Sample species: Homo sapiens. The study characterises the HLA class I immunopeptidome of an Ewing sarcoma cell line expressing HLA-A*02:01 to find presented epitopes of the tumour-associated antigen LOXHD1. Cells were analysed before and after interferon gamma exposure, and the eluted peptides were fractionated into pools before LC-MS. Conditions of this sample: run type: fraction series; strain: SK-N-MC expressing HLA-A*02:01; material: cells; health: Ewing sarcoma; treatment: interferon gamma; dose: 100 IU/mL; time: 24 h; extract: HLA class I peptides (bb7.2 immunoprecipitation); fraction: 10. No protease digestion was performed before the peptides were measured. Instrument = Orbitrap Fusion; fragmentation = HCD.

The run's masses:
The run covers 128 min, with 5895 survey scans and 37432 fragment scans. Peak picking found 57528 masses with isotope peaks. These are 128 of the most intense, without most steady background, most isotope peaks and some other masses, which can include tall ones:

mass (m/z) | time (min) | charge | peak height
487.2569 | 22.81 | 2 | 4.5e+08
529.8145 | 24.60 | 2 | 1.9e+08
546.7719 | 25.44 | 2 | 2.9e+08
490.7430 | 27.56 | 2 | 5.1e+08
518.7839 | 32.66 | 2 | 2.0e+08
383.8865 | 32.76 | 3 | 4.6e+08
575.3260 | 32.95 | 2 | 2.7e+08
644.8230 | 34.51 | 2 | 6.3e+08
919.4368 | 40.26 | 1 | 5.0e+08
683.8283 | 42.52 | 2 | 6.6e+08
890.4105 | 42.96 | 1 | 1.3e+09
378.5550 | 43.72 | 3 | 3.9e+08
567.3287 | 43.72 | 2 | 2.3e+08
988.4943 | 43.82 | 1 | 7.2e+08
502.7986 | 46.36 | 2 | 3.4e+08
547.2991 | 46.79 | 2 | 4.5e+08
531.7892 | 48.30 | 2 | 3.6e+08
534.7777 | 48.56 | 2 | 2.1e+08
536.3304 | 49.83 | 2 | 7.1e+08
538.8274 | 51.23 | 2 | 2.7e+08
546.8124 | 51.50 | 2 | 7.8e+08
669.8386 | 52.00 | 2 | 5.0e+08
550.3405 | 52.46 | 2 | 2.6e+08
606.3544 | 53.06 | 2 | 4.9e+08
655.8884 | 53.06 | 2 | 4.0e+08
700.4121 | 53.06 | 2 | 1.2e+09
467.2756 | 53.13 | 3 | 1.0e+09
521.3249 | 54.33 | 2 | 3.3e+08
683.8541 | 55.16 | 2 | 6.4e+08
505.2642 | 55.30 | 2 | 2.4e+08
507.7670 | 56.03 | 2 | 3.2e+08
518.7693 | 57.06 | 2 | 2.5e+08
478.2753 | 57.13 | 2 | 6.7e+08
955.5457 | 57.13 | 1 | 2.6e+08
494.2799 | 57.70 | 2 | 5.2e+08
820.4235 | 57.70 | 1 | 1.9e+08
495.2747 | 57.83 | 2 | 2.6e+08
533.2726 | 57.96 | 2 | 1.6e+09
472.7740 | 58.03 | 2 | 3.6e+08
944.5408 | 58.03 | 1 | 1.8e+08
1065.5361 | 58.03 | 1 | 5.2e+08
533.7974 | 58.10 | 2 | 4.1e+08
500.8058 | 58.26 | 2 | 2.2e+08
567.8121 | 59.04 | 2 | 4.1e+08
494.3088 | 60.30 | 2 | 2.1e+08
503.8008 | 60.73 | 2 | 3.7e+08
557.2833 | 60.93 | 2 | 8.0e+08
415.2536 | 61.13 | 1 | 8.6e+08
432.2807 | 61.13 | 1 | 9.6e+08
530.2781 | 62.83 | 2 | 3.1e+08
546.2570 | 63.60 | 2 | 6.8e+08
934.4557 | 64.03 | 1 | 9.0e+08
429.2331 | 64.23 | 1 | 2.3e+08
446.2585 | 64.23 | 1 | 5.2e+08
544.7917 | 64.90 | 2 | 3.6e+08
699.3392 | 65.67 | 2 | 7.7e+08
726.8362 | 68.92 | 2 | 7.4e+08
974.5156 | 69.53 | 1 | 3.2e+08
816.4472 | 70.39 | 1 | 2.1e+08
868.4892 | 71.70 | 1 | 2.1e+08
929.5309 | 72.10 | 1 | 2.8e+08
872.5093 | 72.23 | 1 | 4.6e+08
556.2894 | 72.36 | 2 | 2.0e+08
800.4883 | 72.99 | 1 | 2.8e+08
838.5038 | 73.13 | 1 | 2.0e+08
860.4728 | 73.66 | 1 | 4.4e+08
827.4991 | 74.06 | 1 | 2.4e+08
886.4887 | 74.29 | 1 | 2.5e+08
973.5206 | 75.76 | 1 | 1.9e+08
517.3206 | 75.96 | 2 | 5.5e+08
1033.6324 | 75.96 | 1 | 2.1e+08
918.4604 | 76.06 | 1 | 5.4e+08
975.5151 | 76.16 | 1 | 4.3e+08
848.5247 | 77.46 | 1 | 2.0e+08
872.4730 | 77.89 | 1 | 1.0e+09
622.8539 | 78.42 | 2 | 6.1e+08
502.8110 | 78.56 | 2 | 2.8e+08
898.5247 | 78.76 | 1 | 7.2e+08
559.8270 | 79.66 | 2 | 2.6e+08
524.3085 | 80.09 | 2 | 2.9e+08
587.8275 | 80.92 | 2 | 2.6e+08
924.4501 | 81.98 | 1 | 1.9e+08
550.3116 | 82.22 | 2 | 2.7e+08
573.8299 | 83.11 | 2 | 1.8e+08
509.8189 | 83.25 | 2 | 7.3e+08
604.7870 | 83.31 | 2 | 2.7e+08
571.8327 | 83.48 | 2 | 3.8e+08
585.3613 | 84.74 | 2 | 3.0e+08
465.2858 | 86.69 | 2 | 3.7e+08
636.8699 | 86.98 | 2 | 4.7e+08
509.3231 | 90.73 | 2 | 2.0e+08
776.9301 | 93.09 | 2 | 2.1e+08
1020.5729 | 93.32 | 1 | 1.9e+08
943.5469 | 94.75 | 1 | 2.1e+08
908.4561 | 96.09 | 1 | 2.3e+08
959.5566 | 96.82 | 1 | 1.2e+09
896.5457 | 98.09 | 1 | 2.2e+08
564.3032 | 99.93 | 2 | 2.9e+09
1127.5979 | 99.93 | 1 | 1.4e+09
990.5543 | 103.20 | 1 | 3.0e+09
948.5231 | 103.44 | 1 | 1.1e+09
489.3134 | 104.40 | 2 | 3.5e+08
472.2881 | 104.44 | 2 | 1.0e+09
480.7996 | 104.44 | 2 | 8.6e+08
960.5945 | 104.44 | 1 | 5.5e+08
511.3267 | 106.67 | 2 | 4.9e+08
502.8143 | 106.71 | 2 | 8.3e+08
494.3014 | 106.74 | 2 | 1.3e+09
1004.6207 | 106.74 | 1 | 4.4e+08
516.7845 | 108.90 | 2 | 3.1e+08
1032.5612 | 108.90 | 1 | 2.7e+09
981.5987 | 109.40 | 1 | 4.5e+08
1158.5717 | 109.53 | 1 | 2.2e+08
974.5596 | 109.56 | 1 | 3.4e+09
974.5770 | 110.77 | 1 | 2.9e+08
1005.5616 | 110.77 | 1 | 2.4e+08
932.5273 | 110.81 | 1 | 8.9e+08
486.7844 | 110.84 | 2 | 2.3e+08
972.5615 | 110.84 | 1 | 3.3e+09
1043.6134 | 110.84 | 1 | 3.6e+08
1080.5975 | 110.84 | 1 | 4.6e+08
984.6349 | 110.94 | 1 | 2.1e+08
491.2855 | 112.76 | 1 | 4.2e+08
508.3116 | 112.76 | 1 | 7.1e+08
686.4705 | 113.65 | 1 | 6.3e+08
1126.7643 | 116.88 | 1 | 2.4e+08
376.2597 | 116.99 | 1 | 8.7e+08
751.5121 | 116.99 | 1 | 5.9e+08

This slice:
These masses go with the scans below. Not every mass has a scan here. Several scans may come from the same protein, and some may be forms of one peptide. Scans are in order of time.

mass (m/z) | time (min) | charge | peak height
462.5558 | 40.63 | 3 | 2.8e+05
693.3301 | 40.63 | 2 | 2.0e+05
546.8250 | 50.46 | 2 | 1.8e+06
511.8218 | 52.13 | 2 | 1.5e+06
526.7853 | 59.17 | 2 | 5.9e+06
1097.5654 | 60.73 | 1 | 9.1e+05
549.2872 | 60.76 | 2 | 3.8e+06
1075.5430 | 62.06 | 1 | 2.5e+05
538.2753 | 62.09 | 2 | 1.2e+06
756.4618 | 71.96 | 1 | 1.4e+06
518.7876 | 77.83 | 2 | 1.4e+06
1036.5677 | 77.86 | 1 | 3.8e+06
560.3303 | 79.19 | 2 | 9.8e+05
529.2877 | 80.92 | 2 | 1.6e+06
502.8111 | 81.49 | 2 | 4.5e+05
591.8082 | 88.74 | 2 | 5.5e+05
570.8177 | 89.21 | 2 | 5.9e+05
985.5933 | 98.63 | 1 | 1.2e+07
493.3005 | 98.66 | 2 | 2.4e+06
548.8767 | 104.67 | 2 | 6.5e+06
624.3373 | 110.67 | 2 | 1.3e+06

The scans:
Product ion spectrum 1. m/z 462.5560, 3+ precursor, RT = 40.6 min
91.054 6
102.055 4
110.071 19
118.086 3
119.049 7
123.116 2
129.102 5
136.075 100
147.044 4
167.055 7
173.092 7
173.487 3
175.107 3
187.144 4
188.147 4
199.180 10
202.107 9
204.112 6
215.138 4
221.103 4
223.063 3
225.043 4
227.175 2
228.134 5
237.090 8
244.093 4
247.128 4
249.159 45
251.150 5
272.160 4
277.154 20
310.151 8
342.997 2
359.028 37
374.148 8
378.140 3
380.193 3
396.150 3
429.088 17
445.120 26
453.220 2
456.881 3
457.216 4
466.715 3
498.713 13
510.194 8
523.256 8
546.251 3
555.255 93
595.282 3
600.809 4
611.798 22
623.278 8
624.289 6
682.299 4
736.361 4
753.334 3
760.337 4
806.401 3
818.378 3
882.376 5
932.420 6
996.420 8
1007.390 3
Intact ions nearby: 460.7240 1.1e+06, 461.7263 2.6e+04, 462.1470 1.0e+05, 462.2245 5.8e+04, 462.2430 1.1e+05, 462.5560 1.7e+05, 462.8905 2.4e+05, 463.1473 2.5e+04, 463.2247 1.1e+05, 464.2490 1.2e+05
Putative IDs:
* YLINEEHIHM(ox)A | very high, 99%
Protein: Mediator of RNA polymerase II transcription subunit 13-like (MED13L, Q71F56)
Ions assigned:
- y2, 237.09
- y3, 374.15
- y5, 624.29
- y6, 753.33
- y7, 882.38
- y8, 996.42
- y8²⁺, 498.71
- y9²⁺, 555.26
- y10²⁺, 611.80
- b2, 277.15
- y2-CH4SO, 173.09
- y3-CH4SO, 310.15
- y7-CH4SO, 818.38
- y8-CH4SO, 932.42
- y8-CH4SO²⁺, 466.72
- y9-CH4SO²⁺, 523.26
- y9-H2O²⁺, 546.25
- a2, 249.16
- prec-NH3³⁺, 456.88
- internal LI-CO, 199.18
- internal LI, 227.18
- internal IN, 228.13
- internal NE, 244.09
- internal HI, 251.15
- internal EEH-H2O, 378.14
- internal EHI, 380.19
- internal EEH, 396.15
- internal NEEH, 510.19
- Imm-E, 102.06
- Imm-H, 110.07
- Imm-Y, 136.08
- prec-NH3³⁺ iso1, 457.22

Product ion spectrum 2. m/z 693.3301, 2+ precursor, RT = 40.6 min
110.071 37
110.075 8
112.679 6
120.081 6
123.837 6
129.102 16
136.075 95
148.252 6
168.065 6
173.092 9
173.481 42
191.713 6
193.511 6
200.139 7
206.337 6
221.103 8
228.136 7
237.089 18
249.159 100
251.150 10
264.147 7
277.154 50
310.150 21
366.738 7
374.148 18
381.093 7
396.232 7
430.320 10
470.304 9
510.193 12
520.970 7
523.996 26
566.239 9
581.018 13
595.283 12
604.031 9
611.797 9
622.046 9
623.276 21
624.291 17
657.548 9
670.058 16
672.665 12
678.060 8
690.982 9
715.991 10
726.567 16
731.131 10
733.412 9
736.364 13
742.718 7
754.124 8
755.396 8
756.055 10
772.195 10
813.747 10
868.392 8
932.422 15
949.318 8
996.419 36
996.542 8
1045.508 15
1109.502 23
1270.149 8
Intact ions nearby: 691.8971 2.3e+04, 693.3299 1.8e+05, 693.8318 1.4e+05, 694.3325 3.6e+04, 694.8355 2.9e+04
Same neutral mass as scan 1, in a different charge state and at about the same time. The peaks in common include that scan's b2, y2, y3, y5, y8 and y10²⁺.
Putative IDs:
* YLINEEHIHM(ox)A | very high, 99%
Protein: Mediator of RNA polymerase II transcription subunit 13-like (MED13L, Q71F56)
Ions assigned:
- y2, 237.09
- y3, 374.15
- y5, 624.29
- y8, 996.42
- y9, 1109.50
- y10²⁺, 611.80
- b2, 277.15
- y2-CH4SO, 173.09
- y3-CH4SO, 310.15
- y8-CH4SO, 932.42
- y9-CH4SO, 1045.51
- a2, 249.16
- internal IN-CO, 200.14
- internal IN, 228.14
- internal HI, 251.15
- internal NEEH, 510.19
- Imm-H, 110.07
- Imm-Y, 136.08

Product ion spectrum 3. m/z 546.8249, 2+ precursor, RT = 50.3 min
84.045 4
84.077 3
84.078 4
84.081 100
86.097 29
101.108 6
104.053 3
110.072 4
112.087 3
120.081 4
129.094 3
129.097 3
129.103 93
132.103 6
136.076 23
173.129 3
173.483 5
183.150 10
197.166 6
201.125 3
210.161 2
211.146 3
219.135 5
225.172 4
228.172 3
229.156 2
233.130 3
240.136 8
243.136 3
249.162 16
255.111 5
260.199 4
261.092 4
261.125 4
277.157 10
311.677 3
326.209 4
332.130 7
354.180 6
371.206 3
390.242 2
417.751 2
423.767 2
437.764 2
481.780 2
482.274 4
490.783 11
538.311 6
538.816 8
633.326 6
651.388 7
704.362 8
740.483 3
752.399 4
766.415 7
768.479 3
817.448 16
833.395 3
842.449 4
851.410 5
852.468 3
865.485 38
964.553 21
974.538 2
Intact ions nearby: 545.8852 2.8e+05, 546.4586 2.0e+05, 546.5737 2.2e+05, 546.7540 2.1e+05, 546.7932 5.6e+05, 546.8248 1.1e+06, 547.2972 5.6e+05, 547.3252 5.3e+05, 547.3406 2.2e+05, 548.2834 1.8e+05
Putative IDs:
* KVVDRIYSL | very high, 99%
Protein: Abnormal spindle-like microcephaly-associated protein (ASPM, Q8IZT6)
Ions assigned:
- y1, 132.10
- y2, 219.14
- y5, 651.39
- y6, 766.42
- y7, 865.49
- y8, 964.55
- b2, 228.17
- b7²⁺, 437.76
- y2-H2O, 201.13
- b2-H2O, 210.16
- b2-NH3, 211.15
- a1, 101.11
- prec-NH3²⁺, 538.31
- internal VDR, 371.21
- Imm-K-NH3, 84.08
- Imm-L/I, 86.10
- Imm-R-NH3, 112.09
- Imm-Y, 136.08
- prec-NH3²⁺ iso1, 538.82

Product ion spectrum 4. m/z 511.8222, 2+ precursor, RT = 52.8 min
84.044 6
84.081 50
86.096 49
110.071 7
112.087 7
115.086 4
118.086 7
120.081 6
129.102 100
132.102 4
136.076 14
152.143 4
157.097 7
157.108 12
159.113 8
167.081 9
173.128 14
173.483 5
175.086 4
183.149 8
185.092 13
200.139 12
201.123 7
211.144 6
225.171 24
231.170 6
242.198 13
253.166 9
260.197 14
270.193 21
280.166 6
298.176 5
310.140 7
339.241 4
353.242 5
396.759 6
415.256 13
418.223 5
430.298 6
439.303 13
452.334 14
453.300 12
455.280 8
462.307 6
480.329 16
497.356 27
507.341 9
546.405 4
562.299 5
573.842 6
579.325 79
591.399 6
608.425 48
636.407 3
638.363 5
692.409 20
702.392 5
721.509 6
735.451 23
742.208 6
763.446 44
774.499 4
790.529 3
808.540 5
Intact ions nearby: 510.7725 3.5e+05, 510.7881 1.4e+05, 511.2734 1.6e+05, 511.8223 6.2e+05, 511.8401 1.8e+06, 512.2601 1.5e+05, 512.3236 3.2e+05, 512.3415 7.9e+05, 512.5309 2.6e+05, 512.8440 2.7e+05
Putative IDs:
* RIPPDIAKL | very high, 99%
Protein: CCR4-NOT transcription complex subunit 6-like (CNOT6L, Q96LI5)
Ions assigned:
- y1, 132.10
- y2, 260.20
- b2, 270.19
- b5, 579.33
- b6, 692.41
- b7, 763.45
- b2-NH3, 253.17
- b5-NH3, 562.30
- a2, 242.20
- a7, 735.45
- internal PPD, 310.14
- Imm-K-NH3, 84.08
- Imm-L/I, 86.10
- Imm-R-NH3, 112.09

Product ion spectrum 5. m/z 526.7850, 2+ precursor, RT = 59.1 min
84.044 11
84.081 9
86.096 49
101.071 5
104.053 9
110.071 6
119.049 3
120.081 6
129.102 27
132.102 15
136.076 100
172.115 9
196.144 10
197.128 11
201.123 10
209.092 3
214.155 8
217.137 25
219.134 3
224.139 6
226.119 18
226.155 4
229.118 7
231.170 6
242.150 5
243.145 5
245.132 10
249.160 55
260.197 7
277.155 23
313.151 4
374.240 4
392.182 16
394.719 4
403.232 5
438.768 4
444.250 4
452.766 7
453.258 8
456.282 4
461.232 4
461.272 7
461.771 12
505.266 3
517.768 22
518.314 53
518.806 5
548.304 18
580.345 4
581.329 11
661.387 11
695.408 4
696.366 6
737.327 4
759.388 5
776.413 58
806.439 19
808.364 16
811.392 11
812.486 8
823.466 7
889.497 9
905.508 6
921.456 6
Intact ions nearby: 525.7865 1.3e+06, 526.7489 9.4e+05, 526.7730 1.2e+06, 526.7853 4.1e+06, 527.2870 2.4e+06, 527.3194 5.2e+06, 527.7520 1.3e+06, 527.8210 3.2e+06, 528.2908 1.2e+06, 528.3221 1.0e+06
Putative IDs:
* YLDLSSNKL | low, 60%
* YLDLSSNKI | low, 40%
Protein: CCR4-NOT transcription complex subunit 6-like (CNOT6L, Q96LI5) (or a close relative)
Ions assigned (best match):
- y1, 132.10
- y2, 260.20
- y3, 374.24
- y4, 461.27
- y5, 548.30
- y6, 661.39
- y7, 776.41
- y8, 889.50
- b2, 277.16
- b3, 392.18
- b4, 505.27
- b8²⁺, 461.23
- y4-NH3, 444.25
- y7-NH3, 759.39
- a2, 249.16
- internal LS, 201.12
- internal LD, 229.12
- internal NK, 243.15
- Imm-K-NH3, 84.08
- Imm-L/I, 86.10
- Imm-Y, 136.08
Another precursor seems to contribute: QLLKDPQVL, 2+, precursor 527.32. Ions: y2 231.17, b2 242.15, y4 456.28, b6 695.41, y7 812.49, b7 823.47

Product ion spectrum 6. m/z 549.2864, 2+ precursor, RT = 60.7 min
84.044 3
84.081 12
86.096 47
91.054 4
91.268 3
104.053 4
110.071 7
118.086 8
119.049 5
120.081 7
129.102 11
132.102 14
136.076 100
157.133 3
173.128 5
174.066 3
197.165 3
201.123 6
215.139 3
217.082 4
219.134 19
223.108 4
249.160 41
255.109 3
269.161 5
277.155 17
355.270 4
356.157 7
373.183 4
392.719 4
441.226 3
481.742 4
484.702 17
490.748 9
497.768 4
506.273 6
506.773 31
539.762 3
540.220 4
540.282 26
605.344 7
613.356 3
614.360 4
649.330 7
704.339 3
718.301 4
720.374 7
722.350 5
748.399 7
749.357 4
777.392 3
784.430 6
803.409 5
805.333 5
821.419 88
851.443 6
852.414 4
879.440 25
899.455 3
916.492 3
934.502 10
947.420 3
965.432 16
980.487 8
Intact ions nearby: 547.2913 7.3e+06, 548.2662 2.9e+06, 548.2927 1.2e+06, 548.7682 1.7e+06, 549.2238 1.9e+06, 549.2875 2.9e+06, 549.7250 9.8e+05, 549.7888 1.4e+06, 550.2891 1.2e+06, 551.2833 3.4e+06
Putative IDs:
* YLTDRVMTV | very high, 99%
Protein: Histone deacetylase 3 (HDAC3, O15379)
Ions assigned:
- y1, 118.09
- y2, 219.13
- y5, 605.34
- y6, 720.37
- y7, 821.42
- y8, 934.50
- b2, 277.16
- b5, 649.33
- b6, 748.40
- b7, 879.44
- b8, 980.49
- b8²⁺, 490.75
- y2-H2O, 201.12
- y7-H2O, 803.41
- y8-H2O, 916.49
- b8-H2O²⁺, 481.74
- a2, 249.16
- a7, 851.44
- prec-H2O²⁺, 540.28
- internal LT, 215.14
- internal TD, 217.08
- internal TDR, 373.18
- Imm-L/I, 86.10
- Imm-M, 104.05
- Imm-Y, 136.08

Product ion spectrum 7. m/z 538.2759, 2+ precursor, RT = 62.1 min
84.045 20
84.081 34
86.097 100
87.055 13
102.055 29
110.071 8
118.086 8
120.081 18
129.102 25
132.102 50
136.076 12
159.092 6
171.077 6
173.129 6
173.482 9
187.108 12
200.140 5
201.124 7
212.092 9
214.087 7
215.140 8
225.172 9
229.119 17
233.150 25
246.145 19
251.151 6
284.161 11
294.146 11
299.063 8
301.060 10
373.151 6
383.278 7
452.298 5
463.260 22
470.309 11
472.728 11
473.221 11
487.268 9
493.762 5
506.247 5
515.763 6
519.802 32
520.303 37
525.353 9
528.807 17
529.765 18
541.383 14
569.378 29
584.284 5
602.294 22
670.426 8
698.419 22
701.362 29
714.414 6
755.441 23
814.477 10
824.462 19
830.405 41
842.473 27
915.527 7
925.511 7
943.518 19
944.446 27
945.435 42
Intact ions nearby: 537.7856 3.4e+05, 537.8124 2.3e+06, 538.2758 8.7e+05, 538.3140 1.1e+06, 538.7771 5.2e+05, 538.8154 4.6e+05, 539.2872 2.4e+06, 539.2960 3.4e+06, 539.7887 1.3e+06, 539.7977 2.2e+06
Putative IDs:
* KTWADVENL | very high, 99%
Protein: Myomegalin (PDE4DIP, Q5VU43)
Ions assigned:
- y1, 132.10
- y2, 246.15
- b4, 487.27
- b5, 602.29
- b6, 701.36
- b7, 830.41
- b8, 944.45
- b8²⁺, 472.73
- y2-NH3, 229.12
- b5-H2O, 584.28
- prec-NH3²⁺, 529.77
- internal WAD, 373.15
- Imm-E-H2O, 84.05
- Imm-K-NH3, 84.08
- Imm-L/I, 86.10
- Imm-N, 87.06
- Imm-E, 102.06
- Imm-W, 159.09
Another precursor seems to contribute: RLLSVEGSTL, 2+, precursor 537.81. Ions: y2 233.15, b3 383.28, b4 470.31, y5 506.25, b5 569.38, b6 698.42, b7 755.44, b8 842.47, b9 943.52

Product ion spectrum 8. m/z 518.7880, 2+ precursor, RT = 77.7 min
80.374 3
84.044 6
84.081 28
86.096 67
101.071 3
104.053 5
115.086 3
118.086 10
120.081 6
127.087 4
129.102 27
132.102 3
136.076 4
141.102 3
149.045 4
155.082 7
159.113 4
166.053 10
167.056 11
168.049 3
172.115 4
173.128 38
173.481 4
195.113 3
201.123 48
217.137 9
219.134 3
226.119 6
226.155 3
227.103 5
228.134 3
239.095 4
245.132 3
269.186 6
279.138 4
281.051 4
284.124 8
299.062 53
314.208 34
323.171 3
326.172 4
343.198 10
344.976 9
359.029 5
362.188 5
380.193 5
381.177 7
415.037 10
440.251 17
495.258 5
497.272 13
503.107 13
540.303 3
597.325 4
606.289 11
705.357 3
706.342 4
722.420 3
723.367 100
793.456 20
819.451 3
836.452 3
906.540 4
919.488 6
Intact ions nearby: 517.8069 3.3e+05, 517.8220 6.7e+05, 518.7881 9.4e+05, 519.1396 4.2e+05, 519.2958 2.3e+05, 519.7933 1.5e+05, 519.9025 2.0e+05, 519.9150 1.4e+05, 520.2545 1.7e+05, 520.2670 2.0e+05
Putative IDs:
* SLIPEGPPQV | very high, 99%
Protein: Homocysteine-responsive endoplasmic reticulum-resident ubiquitin-like domain member 2 protein (HERPUD2, Q9BSE4)
Ions assigned:
- y1, 118.09
- y3, 343.20
- y4, 440.25
- y5, 497.27
- y7, 723.37
- y8, 836.45
- b2, 201.12
- b3, 314.21
- b5, 540.30
- b6, 597.33
- b9, 919.49
- y2-H2O, 228.13
- y3-NH3, 326.17
- y7-H2O, 705.36
- y7-NH3, 706.34
- a2, 173.13
- internal GP-CO, 127.09
- internal GP, 155.08
- internal PP, 195.11
- internal PQ, 226.12
- internal PE, 227.10
- internal PEG, 284.12
- internal PPQ, 323.17
- internal GPPQ, 380.19
- internal PEGP, 381.18
- internal PEGPPQ, 606.29
- Imm-E-H2O, 84.04
- Imm-L/I, 86.10
- Imm-Q, 101.07

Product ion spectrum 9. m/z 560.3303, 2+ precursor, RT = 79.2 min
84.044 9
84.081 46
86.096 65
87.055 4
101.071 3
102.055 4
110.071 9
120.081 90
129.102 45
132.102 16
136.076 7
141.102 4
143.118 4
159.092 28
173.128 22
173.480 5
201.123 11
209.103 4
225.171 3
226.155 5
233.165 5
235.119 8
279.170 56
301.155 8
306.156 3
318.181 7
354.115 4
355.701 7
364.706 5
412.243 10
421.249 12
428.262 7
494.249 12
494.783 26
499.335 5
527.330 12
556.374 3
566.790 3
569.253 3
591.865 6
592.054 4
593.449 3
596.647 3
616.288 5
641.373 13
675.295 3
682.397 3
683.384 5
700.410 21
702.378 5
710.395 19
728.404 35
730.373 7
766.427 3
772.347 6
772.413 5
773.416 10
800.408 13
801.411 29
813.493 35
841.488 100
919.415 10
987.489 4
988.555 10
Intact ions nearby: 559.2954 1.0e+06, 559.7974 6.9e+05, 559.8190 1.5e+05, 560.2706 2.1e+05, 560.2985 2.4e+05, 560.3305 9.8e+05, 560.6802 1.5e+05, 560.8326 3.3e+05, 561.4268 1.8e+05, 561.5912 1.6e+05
Putative IDs:
* RLSAVNSIFL | high, 95%
Protein: Adhesion G protein-coupled receptor E5 (ADGRE5, P48960)
Ions assigned:
- y1, 132.10
- y2, 279.17
- b4, 428.26
- b5, 527.33
- b6, 641.37
- b7, 728.40
- b7²⁺, 364.71
- b8, 841.49
- b8²⁺, 421.25
- b9, 988.56
- b9²⁺, 494.78
- b7-H2O, 710.40
- b7-H2O²⁺, 355.70
- b8-H2O²⁺, 412.24
- a5, 499.34
- a7, 700.41
- a8, 813.49
- internal LS-CO, 173.13
- internal LS, 201.12
- Imm-L/I, 86.10
- Imm-N, 87.06
- Imm-F, 120.08

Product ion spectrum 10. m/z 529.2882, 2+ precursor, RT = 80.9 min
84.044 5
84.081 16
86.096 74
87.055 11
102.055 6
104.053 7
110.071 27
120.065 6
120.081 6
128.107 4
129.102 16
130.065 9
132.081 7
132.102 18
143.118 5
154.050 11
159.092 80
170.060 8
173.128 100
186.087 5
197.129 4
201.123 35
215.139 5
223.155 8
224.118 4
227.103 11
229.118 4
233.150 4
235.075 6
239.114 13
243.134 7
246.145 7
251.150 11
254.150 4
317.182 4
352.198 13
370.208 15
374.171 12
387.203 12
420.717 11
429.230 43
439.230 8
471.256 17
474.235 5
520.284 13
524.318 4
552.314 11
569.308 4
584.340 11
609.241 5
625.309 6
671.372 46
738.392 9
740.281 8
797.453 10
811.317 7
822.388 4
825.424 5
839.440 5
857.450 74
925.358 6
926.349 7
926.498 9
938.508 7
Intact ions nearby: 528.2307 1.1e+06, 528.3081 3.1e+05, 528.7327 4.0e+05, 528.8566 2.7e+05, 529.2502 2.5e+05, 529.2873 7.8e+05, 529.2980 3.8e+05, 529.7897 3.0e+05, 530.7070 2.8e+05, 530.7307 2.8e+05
Putative IDs:
* SLWSLTHLT | very high, 99%
Protein: CCR4-NOT transcription complex subunit 6-like (CNOT6L, Q96LI5) (or a close relative)
Ions assigned:
- y1, 120.07
- y2, 233.15
- y3, 370.21
- y4, 471.26
- y5, 584.34
- y6, 671.37
- y7, 857.45
- y7²⁺, 429.23
- b2, 201.12
- b3, 387.20
- b4, 474.24
- b7, 825.42
- b8, 938.51
- y1-H2O, 102.06
- y2-H2O, 215.14
- y3-H2O, 352.20
- y7-H2O, 839.44
- b5-H2O, 569.31
- a2, 173.13
- prec-H2O²⁺, 520.28
- internal HL-CO, 223.16
- internal TH, 239.11
- internal HL, 251.15
- internal SLTH, 439.23
- Imm-L/I, 86.10
- Imm-H, 110.07
- Imm-W, 159.09

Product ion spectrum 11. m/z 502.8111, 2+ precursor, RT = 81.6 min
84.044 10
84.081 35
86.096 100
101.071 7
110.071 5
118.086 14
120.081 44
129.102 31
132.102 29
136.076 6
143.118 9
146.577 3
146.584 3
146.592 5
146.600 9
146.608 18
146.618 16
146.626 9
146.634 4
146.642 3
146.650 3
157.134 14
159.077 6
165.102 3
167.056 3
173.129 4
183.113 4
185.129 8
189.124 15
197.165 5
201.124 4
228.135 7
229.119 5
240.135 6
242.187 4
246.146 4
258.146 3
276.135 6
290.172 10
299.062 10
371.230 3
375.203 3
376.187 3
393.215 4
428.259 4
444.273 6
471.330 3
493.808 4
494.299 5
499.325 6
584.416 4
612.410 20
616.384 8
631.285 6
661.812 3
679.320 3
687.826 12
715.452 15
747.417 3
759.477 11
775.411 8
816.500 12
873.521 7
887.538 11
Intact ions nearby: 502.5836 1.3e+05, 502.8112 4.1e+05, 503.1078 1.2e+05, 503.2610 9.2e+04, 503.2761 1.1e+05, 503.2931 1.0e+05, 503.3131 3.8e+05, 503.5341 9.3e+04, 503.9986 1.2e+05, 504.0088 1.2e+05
Putative IDs:
* KLNFIVTGL | high, 85%
* another sequence or form | very low, 15%
Protein: Mediator of RNA polymerase II transcription subunit 10 (MED10, Q9BTT4)
Ions assigned:
- y1, 132.10
- y2, 189.12
- y3, 290.17
- b2, 242.19
- b5, 616.38
- b6, 715.45
- b7, 816.50
- b8, 873.52
- y4-H2O, 371.23
- b8-H2O²⁺, 428.26
- prec-H2O²⁺, 493.81
- prec-NH3²⁺, 494.30
- internal VTG-H2O, 240.14
- internal VTG, 258.15
- internal LNF, 375.20
- Imm-K-NH3, 84.08
- Imm-L/I, 86.10
- Imm-F, 120.08
Another precursor seems to contribute: KIGSIIFQV, 2+, precursor 502.81. Ions: y1 118.09, y2 246.15, y3 393.22, b5 499.33, b6 612.41, b7 759.48, b8 887.54

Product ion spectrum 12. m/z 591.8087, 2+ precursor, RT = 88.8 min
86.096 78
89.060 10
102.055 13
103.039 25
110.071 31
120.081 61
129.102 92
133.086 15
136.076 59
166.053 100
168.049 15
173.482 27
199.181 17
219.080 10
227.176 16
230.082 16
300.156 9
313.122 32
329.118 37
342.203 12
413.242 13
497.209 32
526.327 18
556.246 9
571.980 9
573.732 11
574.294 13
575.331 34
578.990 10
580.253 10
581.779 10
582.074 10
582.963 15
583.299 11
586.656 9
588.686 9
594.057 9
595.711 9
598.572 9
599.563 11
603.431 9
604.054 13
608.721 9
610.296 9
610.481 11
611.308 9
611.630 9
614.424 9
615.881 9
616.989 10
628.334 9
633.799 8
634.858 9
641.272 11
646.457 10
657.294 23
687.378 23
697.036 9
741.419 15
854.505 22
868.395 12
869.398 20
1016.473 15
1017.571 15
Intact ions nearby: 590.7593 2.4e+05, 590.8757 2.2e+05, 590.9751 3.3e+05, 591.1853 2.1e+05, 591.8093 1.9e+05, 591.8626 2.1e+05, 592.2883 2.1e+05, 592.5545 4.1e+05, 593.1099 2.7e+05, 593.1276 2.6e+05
Putative IDs:
* ILDAITNIYM(ox) | very high, 99%
Protein: WD repeat and FYVE domain-containing protein 3 (WDFY3, Q8IZQ1)
Ions assigned:
- y1, 166.05
- y2, 329.12
- y4, 556.25
- y5, 657.29
- b2, 227.18
- b3, 342.20
- b4, 413.24
- b5, 526.33
- b7, 741.42
- b8, 854.51
- b9, 1017.57
- y1-CH4SO, 102.06
- a2, 199.18
- prec-NH3²⁺, 583.30
- internal LDA, 300.16
- Imm-L/I, 86.10
- Imm-Y, 136.08

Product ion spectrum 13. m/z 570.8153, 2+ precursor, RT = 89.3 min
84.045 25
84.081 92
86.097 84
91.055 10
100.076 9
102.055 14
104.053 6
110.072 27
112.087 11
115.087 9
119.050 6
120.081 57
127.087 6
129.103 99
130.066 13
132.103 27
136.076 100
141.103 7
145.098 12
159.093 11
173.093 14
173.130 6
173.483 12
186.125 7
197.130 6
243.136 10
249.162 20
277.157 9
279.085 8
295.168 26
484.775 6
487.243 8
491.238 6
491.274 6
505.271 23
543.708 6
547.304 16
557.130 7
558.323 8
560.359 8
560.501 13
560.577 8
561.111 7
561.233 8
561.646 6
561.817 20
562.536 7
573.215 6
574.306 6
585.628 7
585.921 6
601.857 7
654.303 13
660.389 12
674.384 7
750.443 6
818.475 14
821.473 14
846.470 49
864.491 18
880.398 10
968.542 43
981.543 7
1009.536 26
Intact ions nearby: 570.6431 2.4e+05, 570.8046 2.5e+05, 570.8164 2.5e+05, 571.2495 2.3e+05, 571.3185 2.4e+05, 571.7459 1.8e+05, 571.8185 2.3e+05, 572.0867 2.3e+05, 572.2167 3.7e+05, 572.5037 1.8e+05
Putative IDs:
* ATFARIWYL | very high, 99%
Protein: Large ribosomal subunit protein uL13m (MRPL13, Q9BYD1)
Ions assigned:
- y1, 132.10
- y2, 295.17
- y5, 750.44
- y6, 821.47
- y7, 968.54
- y7²⁺, 484.78
- b2, 173.09
- b5, 547.30
- b6, 660.39
- b7, 846.47
- b8, 1009.54
- b8²⁺, 505.27
- y2-H2O, 277.16
- a2, 145.10
- a7, 818.48
- a8, 981.54
- prec-H2O²⁺, 561.82
- Imm-L/I, 86.10
- Imm-R-NH3, 112.09
- Imm-F, 120.08
- Imm-Y, 136.08
- Imm-W, 159.09

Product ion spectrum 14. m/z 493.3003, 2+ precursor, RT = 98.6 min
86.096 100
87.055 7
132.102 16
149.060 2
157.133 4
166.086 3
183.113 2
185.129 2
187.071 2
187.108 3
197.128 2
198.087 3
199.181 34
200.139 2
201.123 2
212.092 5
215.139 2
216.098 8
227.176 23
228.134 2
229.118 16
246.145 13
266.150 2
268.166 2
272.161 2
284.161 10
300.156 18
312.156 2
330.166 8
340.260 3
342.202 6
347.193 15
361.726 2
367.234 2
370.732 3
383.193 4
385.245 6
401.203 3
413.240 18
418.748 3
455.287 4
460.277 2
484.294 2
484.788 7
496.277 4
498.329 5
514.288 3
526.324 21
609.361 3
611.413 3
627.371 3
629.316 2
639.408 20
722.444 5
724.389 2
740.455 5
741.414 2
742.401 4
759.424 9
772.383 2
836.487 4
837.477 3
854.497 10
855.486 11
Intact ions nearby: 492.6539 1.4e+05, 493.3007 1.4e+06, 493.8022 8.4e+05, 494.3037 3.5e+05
Putative IDs:
* IILDAITNI | very high, 99%
Protein: WD repeat and FYVE domain-containing protein 3 (WDFY3, Q8IZQ1)
Ions assigned:
- y1, 132.10
- y2, 246.15
- y3, 347.19
- y4, 460.28
- y7, 759.42
- b2, 227.18
- b3, 340.26
- b4, 455.29
- b5, 526.32
- b6, 639.41
- b7, 740.46
- b8, 854.50
- y2-H2O, 228.13
- y2-NH3, 229.12
- y3-NH3, 330.17
- y5-NH3, 514.29
- y6-NH3, 629.32
- y7-H2O, 741.41
- y7-NH3, 742.40
- y8-NH3, 855.49
- b7-H2O, 722.44
- b8-H2O, 836.49
- b8-NH3, 837.48
- a2, 199.18
- a5, 498.33
- a6, 611.41
- prec-H2O²⁺, 484.29
- prec-NH3²⁺, 484.79
- internal AI-CO, 157.13
- internal AI, 185.13
- internal DA, 187.07
- internal IT-H2O, 197.13
- internal TN-H2O, 198.09
- internal IT, 215.14
- internal TN, 216.10
- internal LDA, 300.16
- internal ILD, 342.20
- internal DAIT, 401.20
- internal ILDA, 413.24
- Imm-L/I, 86.10
- Imm-N, 87.06

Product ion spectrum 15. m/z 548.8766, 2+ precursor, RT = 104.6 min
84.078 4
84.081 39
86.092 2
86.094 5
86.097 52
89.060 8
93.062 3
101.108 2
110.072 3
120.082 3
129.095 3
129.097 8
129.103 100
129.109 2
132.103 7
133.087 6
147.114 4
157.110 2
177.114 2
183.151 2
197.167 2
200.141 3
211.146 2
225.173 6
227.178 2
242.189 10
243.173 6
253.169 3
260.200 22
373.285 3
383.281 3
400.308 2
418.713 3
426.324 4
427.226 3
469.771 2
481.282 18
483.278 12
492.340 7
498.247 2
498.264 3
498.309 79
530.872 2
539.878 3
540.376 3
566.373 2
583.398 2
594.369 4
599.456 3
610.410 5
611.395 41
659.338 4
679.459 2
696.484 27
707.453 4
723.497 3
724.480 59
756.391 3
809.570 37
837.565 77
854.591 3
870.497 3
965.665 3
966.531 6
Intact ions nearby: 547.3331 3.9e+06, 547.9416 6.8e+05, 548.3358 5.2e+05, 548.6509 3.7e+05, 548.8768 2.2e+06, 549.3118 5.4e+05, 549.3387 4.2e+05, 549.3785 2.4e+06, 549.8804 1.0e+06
Putative IDs:
* RLLDILLKL | very high, 99%
Protein: WD repeat and FYVE domain-containing protein 3 (WDFY3, Q8IZQ1)
Ions assigned:
- y1, 132.10
- y2, 260.20
- y3, 373.29
- y5, 599.46
- b3, 383.28
- b4, 498.31
- b5, 611.40
- b6, 724.48
- b7, 837.57
- b8, 965.67
- y2-H2O, 242.19
- y2-NH3, 243.17
- b2-NH3, 253.17
- b4-NH3, 481.28
- b5-NH3, 594.37
- b6-NH3, 707.45
- a5, 583.40
- a6, 696.48
- a7, 809.57
- prec-H2O²⁺, 539.88
- internal LL, 227.18
- Imm-K-NH3, 84.08
- Imm-L/I, 86.10
- Imm-K, 101.11
Another precursor seems to contribute: NLFHFPPLI, 2+, precursor 549.31. Ions: b5 659.34, b6 756.39, y7 870.50, b8 966.53

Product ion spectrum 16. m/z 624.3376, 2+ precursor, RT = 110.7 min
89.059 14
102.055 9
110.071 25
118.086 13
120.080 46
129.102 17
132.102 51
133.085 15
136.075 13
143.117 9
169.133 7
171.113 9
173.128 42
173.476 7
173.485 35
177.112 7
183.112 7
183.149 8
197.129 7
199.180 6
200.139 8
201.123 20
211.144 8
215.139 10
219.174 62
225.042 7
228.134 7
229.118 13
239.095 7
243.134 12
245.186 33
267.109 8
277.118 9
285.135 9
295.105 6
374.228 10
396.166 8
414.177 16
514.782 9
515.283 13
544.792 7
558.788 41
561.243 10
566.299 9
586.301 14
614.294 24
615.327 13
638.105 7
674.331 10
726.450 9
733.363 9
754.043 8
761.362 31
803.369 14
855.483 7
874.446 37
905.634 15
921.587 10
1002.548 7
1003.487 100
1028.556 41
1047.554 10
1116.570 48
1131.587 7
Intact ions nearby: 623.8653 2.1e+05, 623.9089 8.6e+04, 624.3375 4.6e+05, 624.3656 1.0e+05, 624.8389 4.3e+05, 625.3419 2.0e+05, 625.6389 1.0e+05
Putative IDs:
* SLFEHFIELL | high, 95%
Protein: WD repeat and FYVE domain-containing protein 3 (WDFY3, Q8IZQ1)
Ions assigned:
- y1, 132.10
- y2, 245.19
- y3, 374.23
- y8, 1047.55
- b2, 201.12
- b5, 614.29
- b6, 761.36
- b7, 874.45
- b8, 1003.49
- b9, 1116.57
- b9²⁺, 558.79
- b2-H2O, 183.11
- a2, 173.13
- a5, 586.30
- a6, 733.36
- prec-H2O²⁺, 615.33
- internal IE-CO, 215.14
- internal IE, 243.13
- internal EH, 267.11
- internal FE, 277.12
- internal HF, 285.14
- internal FEH-H2O, 396.17
- internal FEH, 414.18
- internal FEHF, 561.24
- Imm-E, 102.06
- Imm-H, 110.07
- Imm-F, 120.08

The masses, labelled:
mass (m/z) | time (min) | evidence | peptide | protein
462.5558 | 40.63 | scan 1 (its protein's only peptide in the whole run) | YLINEEHIHM(ox)A | MED13L (rests on one peptide)
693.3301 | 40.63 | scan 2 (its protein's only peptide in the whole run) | YLINEEHIHM(ox)A | MED13L (rests on one peptide)
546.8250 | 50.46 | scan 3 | KVVDRIYSL | ASPM
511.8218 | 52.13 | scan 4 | RIPPDIAKL | CNOT6L
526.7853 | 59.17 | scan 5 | YLDLSSNKL (I or L uncertain) | CNOT6L (or a close relative)
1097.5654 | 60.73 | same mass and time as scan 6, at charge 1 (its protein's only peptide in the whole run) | YLTDRVMTV | HDAC3 (rests on one peptide)
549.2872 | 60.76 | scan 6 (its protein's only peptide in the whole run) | YLTDRVMTV | HDAC3 (rests on one peptide)
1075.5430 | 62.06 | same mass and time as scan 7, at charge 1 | KTWADVENL | PDE4DIP
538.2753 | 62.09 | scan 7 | KTWADVENL | PDE4DIP
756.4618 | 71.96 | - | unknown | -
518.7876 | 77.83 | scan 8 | SLIPEGPPQV | HERPUD2
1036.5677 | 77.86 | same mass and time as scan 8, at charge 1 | SLIPEGPPQV | HERPUD2
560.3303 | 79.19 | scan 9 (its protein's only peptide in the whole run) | RLSAVNSIFL | ADGRE5 (rests on one peptide)
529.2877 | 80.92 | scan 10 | SLWSLTHLT | CNOT6L (or a close relative)
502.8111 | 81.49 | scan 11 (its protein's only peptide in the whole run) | KLNFIVTGL | MED10 (rests on one peptide)
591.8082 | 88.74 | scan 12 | ILDAITNIYM(ox) | WDFY3
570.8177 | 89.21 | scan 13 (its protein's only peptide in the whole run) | ATFARIWYL | MRPL13 (rests on one peptide)
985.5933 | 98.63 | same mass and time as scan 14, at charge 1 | IILDAITNI | WDFY3
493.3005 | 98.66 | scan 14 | IILDAITNI | WDFY3
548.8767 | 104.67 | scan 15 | RLLDILLKL | WDFY3
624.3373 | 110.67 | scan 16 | SLFEHFIELL | WDFY3

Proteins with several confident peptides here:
- Scans 4, 5 and 10: 3 peptides of CCR4-NOT transcription complex subunit 6-like (CNOT6L, Q96LI5). These scans cover residues 51-59, 70-78 and 83-91 of its 555 residues. 2 of the peptides could also come from a close relative.
- Scans 12, 14, 15 and 16: 4 peptides of WD repeat and FYVE domain-containing protein 3 (WDFY3, Q8IZQ1). These scans cover residues 402-412, 1518-1527 and 1636-1644 of its 3526 residues.